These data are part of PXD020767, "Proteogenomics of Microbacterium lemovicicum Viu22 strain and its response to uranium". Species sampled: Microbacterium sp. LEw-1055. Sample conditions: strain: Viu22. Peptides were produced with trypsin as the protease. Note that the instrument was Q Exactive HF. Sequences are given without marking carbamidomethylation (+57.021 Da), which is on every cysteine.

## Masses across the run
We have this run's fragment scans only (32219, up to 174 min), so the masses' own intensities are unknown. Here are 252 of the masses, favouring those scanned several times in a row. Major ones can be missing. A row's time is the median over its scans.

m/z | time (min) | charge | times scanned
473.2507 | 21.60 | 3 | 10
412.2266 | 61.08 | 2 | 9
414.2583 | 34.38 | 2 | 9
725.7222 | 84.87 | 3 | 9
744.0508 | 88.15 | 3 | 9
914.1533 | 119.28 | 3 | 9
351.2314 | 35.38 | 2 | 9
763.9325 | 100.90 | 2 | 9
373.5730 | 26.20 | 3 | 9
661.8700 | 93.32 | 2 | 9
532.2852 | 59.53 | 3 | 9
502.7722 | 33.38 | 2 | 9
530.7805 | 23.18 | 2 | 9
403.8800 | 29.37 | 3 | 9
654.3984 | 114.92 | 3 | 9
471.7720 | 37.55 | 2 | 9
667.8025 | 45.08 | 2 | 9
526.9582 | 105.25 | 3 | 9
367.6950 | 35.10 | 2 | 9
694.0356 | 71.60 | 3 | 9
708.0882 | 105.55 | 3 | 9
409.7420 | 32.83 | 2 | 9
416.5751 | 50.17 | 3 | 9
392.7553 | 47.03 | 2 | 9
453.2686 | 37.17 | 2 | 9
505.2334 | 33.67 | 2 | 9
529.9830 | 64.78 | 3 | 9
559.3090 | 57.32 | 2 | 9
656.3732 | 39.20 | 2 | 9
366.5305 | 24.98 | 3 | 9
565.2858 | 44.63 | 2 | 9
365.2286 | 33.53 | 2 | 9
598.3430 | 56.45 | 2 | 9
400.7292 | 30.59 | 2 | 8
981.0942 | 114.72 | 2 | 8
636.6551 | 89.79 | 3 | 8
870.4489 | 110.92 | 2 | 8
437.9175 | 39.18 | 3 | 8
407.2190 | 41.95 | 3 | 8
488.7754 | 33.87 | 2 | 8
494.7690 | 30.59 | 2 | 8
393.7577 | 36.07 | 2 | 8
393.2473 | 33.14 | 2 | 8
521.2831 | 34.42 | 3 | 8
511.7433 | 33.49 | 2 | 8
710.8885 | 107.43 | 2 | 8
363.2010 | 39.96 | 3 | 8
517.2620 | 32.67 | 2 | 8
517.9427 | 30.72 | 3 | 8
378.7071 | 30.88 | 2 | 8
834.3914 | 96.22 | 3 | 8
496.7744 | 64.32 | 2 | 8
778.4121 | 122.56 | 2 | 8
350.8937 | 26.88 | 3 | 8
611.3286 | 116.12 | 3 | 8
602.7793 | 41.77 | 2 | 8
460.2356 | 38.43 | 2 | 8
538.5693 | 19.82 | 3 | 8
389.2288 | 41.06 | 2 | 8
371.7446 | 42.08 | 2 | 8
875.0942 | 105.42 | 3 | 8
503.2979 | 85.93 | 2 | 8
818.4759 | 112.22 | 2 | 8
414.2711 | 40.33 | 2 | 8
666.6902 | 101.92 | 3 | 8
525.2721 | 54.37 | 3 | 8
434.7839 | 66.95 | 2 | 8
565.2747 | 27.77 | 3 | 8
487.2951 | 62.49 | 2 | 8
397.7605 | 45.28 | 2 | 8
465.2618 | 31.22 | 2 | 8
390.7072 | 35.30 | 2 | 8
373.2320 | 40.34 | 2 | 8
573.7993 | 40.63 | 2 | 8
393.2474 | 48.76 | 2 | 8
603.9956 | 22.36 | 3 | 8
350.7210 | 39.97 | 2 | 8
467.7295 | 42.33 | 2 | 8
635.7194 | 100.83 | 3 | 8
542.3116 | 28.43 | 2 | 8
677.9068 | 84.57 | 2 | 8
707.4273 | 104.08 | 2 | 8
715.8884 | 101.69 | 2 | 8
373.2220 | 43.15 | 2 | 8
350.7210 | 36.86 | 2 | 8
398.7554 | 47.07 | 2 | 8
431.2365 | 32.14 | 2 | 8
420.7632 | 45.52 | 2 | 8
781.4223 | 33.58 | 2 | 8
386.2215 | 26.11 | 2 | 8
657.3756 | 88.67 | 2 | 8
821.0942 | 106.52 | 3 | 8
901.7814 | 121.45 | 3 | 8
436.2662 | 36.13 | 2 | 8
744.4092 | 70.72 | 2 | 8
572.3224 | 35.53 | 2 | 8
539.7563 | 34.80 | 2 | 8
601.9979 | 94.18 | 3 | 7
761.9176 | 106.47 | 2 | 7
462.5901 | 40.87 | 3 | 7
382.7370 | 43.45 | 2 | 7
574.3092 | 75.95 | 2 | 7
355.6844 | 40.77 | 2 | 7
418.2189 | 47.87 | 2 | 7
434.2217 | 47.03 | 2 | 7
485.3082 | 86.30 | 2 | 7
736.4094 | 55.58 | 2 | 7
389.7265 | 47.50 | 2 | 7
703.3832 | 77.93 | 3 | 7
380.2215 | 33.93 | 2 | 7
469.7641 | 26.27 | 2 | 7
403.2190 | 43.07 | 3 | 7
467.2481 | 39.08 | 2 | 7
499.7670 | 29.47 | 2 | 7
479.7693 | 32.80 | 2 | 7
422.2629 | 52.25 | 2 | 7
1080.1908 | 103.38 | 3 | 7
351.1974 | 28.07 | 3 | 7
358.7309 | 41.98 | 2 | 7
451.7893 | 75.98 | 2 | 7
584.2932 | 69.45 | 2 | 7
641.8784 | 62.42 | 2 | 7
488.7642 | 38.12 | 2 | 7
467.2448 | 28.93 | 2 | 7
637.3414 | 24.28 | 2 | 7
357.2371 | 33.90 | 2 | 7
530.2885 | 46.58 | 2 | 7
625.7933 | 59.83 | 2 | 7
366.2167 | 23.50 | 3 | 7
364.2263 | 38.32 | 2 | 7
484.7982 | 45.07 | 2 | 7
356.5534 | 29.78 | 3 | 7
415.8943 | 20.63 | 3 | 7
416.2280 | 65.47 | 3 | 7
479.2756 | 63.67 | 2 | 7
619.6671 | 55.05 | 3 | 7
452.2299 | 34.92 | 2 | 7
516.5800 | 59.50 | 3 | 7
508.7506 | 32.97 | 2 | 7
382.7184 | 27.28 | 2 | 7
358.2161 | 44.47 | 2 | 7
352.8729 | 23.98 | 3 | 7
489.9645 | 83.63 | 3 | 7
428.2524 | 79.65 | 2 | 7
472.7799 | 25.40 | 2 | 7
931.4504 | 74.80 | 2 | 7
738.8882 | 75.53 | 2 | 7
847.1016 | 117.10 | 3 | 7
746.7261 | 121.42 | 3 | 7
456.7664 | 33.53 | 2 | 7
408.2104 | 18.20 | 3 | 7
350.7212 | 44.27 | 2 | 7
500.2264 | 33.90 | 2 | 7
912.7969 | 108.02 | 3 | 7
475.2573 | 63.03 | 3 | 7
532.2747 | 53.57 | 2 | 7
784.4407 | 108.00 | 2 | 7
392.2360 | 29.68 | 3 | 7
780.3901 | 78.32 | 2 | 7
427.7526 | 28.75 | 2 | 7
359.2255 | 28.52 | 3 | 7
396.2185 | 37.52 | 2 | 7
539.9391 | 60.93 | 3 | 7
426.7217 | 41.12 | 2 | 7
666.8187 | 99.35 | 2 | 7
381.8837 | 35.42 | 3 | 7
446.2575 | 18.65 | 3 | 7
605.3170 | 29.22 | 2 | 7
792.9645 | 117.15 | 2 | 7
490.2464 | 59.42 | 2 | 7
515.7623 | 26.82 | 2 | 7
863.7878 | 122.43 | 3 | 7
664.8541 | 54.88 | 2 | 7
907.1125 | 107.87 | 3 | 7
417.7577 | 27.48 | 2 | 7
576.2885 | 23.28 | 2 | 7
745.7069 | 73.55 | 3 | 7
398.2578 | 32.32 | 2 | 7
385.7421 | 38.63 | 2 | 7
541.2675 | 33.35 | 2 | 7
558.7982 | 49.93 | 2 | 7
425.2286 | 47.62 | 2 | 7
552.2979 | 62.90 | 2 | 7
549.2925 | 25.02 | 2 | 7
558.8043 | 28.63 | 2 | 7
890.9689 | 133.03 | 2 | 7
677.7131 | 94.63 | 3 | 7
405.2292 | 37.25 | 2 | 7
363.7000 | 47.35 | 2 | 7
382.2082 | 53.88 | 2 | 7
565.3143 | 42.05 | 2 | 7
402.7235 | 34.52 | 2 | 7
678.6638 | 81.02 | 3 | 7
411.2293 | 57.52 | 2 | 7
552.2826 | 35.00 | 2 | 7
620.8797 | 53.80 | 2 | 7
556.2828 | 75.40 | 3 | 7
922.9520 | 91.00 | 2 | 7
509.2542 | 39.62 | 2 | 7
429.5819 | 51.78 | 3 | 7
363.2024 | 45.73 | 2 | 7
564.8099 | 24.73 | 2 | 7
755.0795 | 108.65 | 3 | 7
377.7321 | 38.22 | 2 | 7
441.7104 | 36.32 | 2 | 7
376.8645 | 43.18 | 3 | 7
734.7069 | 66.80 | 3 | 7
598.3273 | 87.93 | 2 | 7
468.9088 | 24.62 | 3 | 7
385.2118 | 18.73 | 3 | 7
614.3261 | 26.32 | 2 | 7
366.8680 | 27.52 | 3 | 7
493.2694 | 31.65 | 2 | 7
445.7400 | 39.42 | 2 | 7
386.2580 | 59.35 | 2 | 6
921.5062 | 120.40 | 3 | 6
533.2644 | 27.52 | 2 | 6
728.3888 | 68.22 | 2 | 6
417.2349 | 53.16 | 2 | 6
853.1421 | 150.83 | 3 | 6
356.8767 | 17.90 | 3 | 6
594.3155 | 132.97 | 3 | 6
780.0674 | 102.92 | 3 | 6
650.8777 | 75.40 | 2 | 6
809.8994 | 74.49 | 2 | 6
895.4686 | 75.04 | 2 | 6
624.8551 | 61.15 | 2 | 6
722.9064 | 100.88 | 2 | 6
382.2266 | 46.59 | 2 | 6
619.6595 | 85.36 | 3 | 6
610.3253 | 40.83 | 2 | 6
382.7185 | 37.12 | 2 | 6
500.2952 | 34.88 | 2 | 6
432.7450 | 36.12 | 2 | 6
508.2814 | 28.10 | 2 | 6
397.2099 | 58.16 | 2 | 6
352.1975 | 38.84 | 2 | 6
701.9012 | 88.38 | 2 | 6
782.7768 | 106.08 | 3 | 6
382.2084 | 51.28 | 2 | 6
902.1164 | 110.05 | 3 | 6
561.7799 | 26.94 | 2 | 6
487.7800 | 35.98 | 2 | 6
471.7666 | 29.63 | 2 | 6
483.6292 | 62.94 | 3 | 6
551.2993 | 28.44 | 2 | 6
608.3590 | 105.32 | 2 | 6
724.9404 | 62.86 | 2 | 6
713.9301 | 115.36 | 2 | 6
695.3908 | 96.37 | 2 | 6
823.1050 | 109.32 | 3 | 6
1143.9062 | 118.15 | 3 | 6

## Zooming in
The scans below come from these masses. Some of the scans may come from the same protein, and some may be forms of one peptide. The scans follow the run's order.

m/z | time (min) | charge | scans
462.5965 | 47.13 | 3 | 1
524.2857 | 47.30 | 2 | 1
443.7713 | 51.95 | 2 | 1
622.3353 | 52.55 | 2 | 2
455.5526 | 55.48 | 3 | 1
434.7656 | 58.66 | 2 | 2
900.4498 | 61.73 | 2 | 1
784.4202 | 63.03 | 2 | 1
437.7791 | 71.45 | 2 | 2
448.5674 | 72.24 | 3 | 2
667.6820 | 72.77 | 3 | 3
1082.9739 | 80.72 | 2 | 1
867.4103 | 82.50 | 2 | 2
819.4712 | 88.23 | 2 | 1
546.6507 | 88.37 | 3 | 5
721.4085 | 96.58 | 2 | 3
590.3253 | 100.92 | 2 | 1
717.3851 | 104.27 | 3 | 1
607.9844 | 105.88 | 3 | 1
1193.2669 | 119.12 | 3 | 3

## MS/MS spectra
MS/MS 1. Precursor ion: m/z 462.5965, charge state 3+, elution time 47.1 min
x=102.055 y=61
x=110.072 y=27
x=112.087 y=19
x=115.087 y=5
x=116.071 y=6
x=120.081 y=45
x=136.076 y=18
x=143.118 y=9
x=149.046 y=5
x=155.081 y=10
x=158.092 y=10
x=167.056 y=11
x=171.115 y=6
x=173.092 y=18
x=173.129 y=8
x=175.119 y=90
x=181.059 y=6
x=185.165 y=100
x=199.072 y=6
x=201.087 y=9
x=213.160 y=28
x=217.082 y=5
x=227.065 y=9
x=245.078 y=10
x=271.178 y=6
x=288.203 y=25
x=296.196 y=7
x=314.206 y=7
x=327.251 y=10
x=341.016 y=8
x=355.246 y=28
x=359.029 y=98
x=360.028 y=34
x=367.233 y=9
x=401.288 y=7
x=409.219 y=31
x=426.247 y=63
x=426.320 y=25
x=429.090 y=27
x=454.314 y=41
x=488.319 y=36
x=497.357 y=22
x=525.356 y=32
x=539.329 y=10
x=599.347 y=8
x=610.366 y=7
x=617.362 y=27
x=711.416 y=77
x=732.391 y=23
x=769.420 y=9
Call: RVVVAEDESLIR, probability 99%
Marked peaks: imm. E (102.055), imm. R-NH3 (112.087), b2-NH3(2+) (120.081), y1-NH3 (158.092), y1 (175.119), y2-NH3 (271.178), y2 (288.203), a3 (327.251), b3 (355.246), y3 (401.288), a4 (426.320), b4 (454.314), y4 (488.319), a5 (497.357), b5 (525.356), y5-H2O (599.347), y5 (617.362), y6 (732.391), b7 (769.420)
Probably co-isolated: LVTAIPGPR [z=2] - b2 (213.160), b3 (314.206), y4 (426.247), y5 (539.329), y6 (610.366), y7 (711.416)

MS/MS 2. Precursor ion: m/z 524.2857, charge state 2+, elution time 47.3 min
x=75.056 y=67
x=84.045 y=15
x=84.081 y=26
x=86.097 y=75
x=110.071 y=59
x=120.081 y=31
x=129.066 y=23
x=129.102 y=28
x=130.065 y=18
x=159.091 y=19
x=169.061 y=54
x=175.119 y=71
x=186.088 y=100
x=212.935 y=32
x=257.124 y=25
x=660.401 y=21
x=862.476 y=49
Call: GQAMATSLIR, probability 90%
Marked peaks: imm. Q-NH3 (84.045), imm. L/I (86.097), b2-NH3 (169.061), y1 (175.119), b2 (186.088), b3 (257.124), y6 (660.401), y8 (862.476)

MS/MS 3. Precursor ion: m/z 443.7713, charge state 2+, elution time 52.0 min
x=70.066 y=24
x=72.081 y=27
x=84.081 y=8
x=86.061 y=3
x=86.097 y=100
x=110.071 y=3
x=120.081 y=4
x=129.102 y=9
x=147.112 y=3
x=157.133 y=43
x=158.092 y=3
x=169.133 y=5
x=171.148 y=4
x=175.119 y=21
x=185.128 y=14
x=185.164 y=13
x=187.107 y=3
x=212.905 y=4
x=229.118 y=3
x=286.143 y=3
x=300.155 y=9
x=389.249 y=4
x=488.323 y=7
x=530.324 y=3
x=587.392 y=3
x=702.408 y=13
Call: ALDVVITR, probability 99%
Marked peaks: imm. V (72.081), imm. L/I (86.097), a2 (157.133), y1-NH3 (158.092), y1 (175.119), b2 (185.128), internal LD (229.118), b3 (300.155), y3 (389.249), y4 (488.323), y5 (587.392), y6 (702.408)

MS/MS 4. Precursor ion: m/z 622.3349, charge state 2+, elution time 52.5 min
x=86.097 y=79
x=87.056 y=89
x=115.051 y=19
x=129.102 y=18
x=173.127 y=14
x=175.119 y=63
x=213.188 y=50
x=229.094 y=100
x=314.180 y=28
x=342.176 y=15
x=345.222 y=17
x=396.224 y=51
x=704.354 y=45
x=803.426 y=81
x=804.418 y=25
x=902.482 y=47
Call: GGNLVVTEEGIR, probability 99%
Marked peaks: imm. L/I (86.097), a2 (87.056), b2 (115.051), y1 (175.119), b3 (229.094), a4 (314.180), b4 (342.176), y3 (345.222), y6 (704.354), y7 (803.426), y8 (902.482)

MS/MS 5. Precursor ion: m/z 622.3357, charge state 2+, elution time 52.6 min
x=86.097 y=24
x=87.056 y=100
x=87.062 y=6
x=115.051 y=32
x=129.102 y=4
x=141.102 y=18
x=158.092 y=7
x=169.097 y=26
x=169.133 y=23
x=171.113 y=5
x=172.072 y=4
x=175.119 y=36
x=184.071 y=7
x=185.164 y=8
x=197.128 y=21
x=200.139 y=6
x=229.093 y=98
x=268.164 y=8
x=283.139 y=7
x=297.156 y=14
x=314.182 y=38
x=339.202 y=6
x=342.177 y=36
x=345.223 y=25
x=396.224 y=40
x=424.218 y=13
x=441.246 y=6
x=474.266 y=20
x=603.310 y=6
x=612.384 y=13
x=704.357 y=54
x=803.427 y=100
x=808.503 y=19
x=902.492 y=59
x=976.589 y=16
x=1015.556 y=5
The same precursor as scan 4 and at about the same time. The peaks in common include that scan's b2, b3, b4, y1, y3, y6, y7 and y8.
Call: GGNLVVTEEGIR, probability 99%
Marked peaks: imm. L/I (86.097), a2 (87.056), b2 (115.051), y1-NH3 (158.092), internal GI (171.113), internal GN (172.072), y1 (175.119), b3 (229.093), a4 (314.182), b4 (342.177), y3 (345.223), b5-NH3 (424.218), b5 (441.246), y4 (474.266), y5 (603.310), y6 (704.357), y7 (803.427), y8 (902.492)
Probably co-isolated: VPAPAPVAVAPVR [z=2] - b2 (197.128), b3 (268.164), y6 (612.384), y8 (808.503), y10 (976.589)

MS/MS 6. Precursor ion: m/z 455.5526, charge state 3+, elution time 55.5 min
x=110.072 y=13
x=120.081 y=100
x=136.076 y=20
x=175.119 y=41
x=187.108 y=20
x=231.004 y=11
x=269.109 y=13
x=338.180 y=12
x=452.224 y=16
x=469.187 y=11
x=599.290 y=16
Call: MHEAPSIFNYR, probability 99%
Marked peaks: imm. H (110.072), imm. F (120.081), imm. Y (136.076), y1 (175.119), b2 (269.109), y2 (338.180), y3 (452.224), b4 (469.187), y4 (599.290)

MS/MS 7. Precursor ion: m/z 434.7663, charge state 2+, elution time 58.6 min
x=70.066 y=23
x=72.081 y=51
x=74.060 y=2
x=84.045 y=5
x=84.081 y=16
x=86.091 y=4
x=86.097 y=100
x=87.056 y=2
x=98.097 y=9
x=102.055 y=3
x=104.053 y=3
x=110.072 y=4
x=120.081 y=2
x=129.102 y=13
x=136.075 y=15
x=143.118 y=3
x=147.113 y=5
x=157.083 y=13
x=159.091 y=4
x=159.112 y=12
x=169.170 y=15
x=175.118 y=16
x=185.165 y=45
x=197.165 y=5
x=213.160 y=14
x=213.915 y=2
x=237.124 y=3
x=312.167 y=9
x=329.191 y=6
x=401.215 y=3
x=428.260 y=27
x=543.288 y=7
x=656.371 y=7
Call: LVIDVPGR, probability 99%
Marked peaks: imm. P (70.066), imm. V (72.081), imm. L/I (86.097), y1 (175.118), a2 (185.165), b2 (213.160), y3-NH3 (312.167), y3 (329.191), y4 (428.260), y5 (543.288), y6 (656.371)

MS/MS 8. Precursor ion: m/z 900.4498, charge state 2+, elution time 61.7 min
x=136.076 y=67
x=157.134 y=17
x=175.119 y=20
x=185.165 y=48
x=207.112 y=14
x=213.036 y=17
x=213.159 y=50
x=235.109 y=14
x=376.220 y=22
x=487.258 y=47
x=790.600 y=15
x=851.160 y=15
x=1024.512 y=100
Call: VLYAVDDPNPVAGGGAER, probability 60%
Marked peaks: imm. Y (136.076), y1 (175.119), a2 (185.165), internal YA-CO (207.112), b2 (213.159), internal YA (235.109), b3 (376.220), y11 (1024.512)

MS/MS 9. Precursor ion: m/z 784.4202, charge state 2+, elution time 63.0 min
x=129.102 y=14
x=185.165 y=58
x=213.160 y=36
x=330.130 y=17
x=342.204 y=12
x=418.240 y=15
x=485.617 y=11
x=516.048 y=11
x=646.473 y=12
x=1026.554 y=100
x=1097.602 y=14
Call: VIEEAPSPIVDAATR, probability 90%
Marked peaks: a2 (185.165), b2 (213.160), internal EEA (330.130), b3 (342.204), y4 (418.240), y10 (1026.554), y11 (1097.602)

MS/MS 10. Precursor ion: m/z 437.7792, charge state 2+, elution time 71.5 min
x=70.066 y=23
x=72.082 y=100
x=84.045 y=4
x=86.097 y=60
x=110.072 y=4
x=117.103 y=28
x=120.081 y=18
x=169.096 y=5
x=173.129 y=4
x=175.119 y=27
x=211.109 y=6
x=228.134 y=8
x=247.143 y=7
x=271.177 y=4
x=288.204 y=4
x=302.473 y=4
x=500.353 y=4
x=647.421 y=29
Call: VQFVILR, probability 95%
Marked peaks: imm. V (72.082), imm. Q-NH3 (84.045), imm. L/I (86.097), imm. F (120.081), y1 (175.119), b2-NH3 (211.109), b2 (228.134), internal FV (247.143), y2-NH3 (271.177), y2 (288.204), y4 (500.353), y5 (647.421)

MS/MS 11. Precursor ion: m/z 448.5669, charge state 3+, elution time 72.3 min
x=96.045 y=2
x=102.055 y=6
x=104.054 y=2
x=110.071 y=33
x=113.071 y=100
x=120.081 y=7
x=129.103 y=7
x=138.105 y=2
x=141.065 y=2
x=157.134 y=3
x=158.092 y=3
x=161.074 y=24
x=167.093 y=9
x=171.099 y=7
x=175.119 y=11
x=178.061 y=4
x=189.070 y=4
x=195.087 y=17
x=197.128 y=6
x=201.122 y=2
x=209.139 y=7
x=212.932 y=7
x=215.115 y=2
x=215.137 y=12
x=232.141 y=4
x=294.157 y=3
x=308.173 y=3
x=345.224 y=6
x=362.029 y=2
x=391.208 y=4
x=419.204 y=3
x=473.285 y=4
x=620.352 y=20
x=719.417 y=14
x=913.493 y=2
Call: GMEIGHVFQLGR, probability 99%
Marked peaks: imm. E (102.055), imm. M (104.054), imm. H (110.071), imm. F (120.081), y1-NH3 (158.092), a2 (161.074), y1 (175.119), b2 (189.070), y2-NH3 (215.115), y2 (232.141), internal GHV (294.157), internal IGH (308.173), y3 (345.224), y4 (473.285), y5 (620.352), y6 (719.417), y8 (913.493)

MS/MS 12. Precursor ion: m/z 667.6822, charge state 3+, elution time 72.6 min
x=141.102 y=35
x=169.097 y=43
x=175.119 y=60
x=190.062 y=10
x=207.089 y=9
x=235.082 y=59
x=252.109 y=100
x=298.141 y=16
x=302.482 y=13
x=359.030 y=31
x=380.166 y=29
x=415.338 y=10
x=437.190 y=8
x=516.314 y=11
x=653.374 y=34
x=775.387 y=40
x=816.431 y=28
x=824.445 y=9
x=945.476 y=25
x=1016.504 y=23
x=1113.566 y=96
Call: NHQGPLAGLPAEYHLLDR, probability 99%
Marked peaks: internal PA-CO (141.102), internal PA (169.097), y1 (175.119), b2-NH3 (235.082), b2 (252.109), internal PAE (298.141), b3 (380.166), b4 (437.190), y4 (516.314), y5 (653.374), b8 (775.387), y6 (816.431), y7 (945.476), y8 (1016.504), y9 (1113.566)

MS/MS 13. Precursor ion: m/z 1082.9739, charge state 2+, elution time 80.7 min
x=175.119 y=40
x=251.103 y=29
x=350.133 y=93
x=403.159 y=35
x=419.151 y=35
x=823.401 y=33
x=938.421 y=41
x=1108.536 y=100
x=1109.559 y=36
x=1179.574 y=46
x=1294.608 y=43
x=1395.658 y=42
Call: DAYSFDATDAGLDASYQAQR, probability 90%
Marked peaks: y1 (175.119), internal YS (251.103), b3 (350.133), b4-H2O (419.151), y7 (823.401), y8 (938.421), y10 (1108.536), y11 (1179.574), y12 (1294.608), y13 (1395.658)

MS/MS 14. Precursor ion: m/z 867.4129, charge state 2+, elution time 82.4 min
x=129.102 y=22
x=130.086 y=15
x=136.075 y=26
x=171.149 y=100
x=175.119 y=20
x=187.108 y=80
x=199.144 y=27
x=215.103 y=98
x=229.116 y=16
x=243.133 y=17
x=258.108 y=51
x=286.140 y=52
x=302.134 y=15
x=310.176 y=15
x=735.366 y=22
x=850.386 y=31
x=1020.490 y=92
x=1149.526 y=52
Call: DVAADLEGLDSTTAAER, probability 90%
Marked peaks: y1 (175.119), a2 (187.108), b2 (215.103), internal DL (229.116), internal LE (243.133), internal AAD (258.108), b3 (286.140), y7 (735.366), y8 (850.386), y10 (1020.490), y11 (1149.526)

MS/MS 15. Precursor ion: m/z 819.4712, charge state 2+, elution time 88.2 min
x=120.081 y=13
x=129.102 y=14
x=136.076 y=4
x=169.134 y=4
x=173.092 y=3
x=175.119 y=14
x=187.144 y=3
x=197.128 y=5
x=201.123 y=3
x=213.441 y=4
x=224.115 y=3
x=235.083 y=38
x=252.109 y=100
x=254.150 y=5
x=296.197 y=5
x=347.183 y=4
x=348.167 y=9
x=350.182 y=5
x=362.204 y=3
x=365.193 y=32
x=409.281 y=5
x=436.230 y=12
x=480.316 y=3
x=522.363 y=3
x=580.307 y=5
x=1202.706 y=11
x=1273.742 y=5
Call: NHIAPVVLLTAFSQK, probability 90%
Marked peaks: imm. F (120.081), y1-H2O (129.102), internal PV-CO (169.134), internal TA (173.092), internal PV (197.128), a2 (224.115), b2-NH3 (235.083), b2 (252.109), internal PVV (296.197), b3-H2O (347.183), b3-NH3 (348.167), y3 (362.204), b3 (365.193), internal PVVL (409.281), b4 (436.230), internal PVVLL (522.363), y5 (580.307), y11 (1202.706), y12 (1273.742)

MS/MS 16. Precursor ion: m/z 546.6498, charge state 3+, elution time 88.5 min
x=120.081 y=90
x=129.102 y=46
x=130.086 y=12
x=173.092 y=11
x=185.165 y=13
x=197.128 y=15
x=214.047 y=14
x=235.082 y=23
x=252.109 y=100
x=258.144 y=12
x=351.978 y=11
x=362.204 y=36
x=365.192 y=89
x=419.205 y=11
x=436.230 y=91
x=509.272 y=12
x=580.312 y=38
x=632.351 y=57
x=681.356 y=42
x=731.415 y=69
The same neutral mass as scan 15, at another charge and at about the same time. Shared peaks include scan 15's b2, b3, b4, y3 and y5.
Call: NHIAPVVLLTAFSQK, probability 99%
Marked peaks: imm. F (120.081), y1-H2O (129.102), y1-NH3 (130.086), y3-NH3(2+) (173.092), internal PV (197.128), b2-NH3 (235.082), b2 (252.109), y2-NH3 (258.144), y3 (362.204), b3 (365.192), b4-NH3 (419.205), b4 (436.230), y4 (509.272), y5 (580.312), b6 (632.351), y6 (681.356), b7 (731.415)

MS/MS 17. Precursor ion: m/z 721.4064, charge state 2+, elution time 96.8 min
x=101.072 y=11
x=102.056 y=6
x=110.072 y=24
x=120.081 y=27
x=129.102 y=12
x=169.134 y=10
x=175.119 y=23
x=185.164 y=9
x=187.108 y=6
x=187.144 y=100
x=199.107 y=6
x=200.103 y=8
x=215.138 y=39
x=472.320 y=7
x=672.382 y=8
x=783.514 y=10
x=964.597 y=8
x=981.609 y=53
Call: TLMDPTPTILALR, probability 90%
Marked peaks: y1 (175.119), a2 (187.144), internal PT (199.107), b2 (215.138), y4 (472.320), y7 (783.514), y9 (981.609)

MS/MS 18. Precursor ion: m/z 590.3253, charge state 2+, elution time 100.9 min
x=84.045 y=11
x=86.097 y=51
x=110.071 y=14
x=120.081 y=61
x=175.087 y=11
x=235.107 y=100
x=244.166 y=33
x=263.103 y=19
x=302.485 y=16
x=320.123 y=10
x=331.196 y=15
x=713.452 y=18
Call: DFGFAVVLSPK, probability 99%
Marked peaks: imm. L/I (86.097), imm. F (120.081), a2 (235.107), y2 (244.166), b2 (263.103), b3 (320.123), y3 (331.196), y7 (713.452)

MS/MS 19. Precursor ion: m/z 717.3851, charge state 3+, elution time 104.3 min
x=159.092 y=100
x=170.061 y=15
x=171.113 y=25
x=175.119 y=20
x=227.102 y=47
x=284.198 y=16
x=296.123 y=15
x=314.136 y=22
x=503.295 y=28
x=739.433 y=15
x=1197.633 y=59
Call: GLIWPESVAPFDVHVVATGR, probability 90%
Marked peaks: imm. W (159.092), b2 (171.113), y1 (175.119), internal PE (227.102), b3 (284.198), internal PES-H2O (296.123), internal PES (314.136), y5 (503.295), b11 (1197.633)

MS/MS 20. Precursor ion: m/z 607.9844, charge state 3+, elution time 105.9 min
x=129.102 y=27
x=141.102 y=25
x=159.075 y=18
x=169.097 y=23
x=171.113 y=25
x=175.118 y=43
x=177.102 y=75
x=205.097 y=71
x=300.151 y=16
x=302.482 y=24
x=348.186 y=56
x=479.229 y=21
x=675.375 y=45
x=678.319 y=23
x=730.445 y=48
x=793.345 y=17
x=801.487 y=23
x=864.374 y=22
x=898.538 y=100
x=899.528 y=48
Call: LGLEYVIVAADAGAMGGSK, probability 90%
Marked peaks: y1-H2O (129.102), b2 (171.113), y4 (348.186), y5 (479.229), b6 (675.375), y8 (678.319), y9 (793.345), y10 (864.374)

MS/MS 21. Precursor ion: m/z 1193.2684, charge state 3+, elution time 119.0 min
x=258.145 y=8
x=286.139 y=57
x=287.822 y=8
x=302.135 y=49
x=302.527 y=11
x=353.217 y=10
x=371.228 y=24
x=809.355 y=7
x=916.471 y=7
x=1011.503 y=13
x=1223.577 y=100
Call: SVDIGGYYRPDPELVEGVMRPSQTLNTVIDGIS, probability 60%
Marked peaks: y3-H2O (258.145), internal DIG (286.139), b3 (302.135), b9 (1011.503), b11 (1223.577)

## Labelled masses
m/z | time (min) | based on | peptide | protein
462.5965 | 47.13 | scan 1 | RVVVAEDESLIR | Transcriptional regulatory protein PdtaR (A0A147F1Q7)
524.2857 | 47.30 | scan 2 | GQAMATSLIR | -
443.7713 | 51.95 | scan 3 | ALDVVITR | -
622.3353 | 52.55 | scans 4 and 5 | GGNLVVTEEGIR | ileS
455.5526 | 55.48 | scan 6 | MHEAPSIFNYR | -
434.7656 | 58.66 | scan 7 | LVIDVPGR | -
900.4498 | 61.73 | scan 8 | VLYAVDDPNPVAGGGAER (uncertain) | -
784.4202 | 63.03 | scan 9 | VIEEAPSPIVDAATR | -
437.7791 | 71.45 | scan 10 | VQFVILR | -
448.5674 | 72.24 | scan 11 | GMEIGHVFQLGR | proS
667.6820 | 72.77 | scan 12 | NHQGPLAGLPAEYHLLDR | -
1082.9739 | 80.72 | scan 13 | DAYSFDATDAGLDASYQAQR | proS
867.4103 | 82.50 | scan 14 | DVAADLEGLDSTTAAER | ileS
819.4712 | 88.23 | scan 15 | NHIAPVVLLTAFSQK | Transcriptional regulatory protein PdtaR (A0A147F1Q7)
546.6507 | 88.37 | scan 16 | NHIAPVVLLTAFSQK | Transcriptional regulatory protein PdtaR (A0A147F1Q7)
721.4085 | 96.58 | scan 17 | TLMDPTPTILALR | -
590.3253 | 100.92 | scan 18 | DFGFAVVLSPK | -
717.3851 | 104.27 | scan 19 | GLIWPESVAPFDVHVVATGR | proS
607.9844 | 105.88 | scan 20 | LGLEYVIVAADAGAMGGSK | proS
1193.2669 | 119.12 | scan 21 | SVDIGGYYRPDPELVEGVMRPSQTLNTVIDGIS (uncertain) | -

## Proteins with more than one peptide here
- Scans 1, 15 and 16: 2 peptides of Transcriptional regulatory protein PdtaR (NS220_00490, A0A147F1Q7, Microbacterium testaceum). These scans cover residues 17-28 and 85-99 of its 206 residues.
- Scans 4, 5 and 14: 2 peptides of Isoleucine--tRNA ligase (ileS, A0A147FBJ0, Microbacterium testaceum). These scans cover residues 699-710 and 765-781 of its 1131 residues.
- Scans 11, 13, 19 and 20: 4 peptides of Proline--tRNA ligase (proS, A0A147F6R9, Microbacterium testaceum). These scans cover residues 161-180, 190-208, 440-451 and 496-515 of its 598 residues.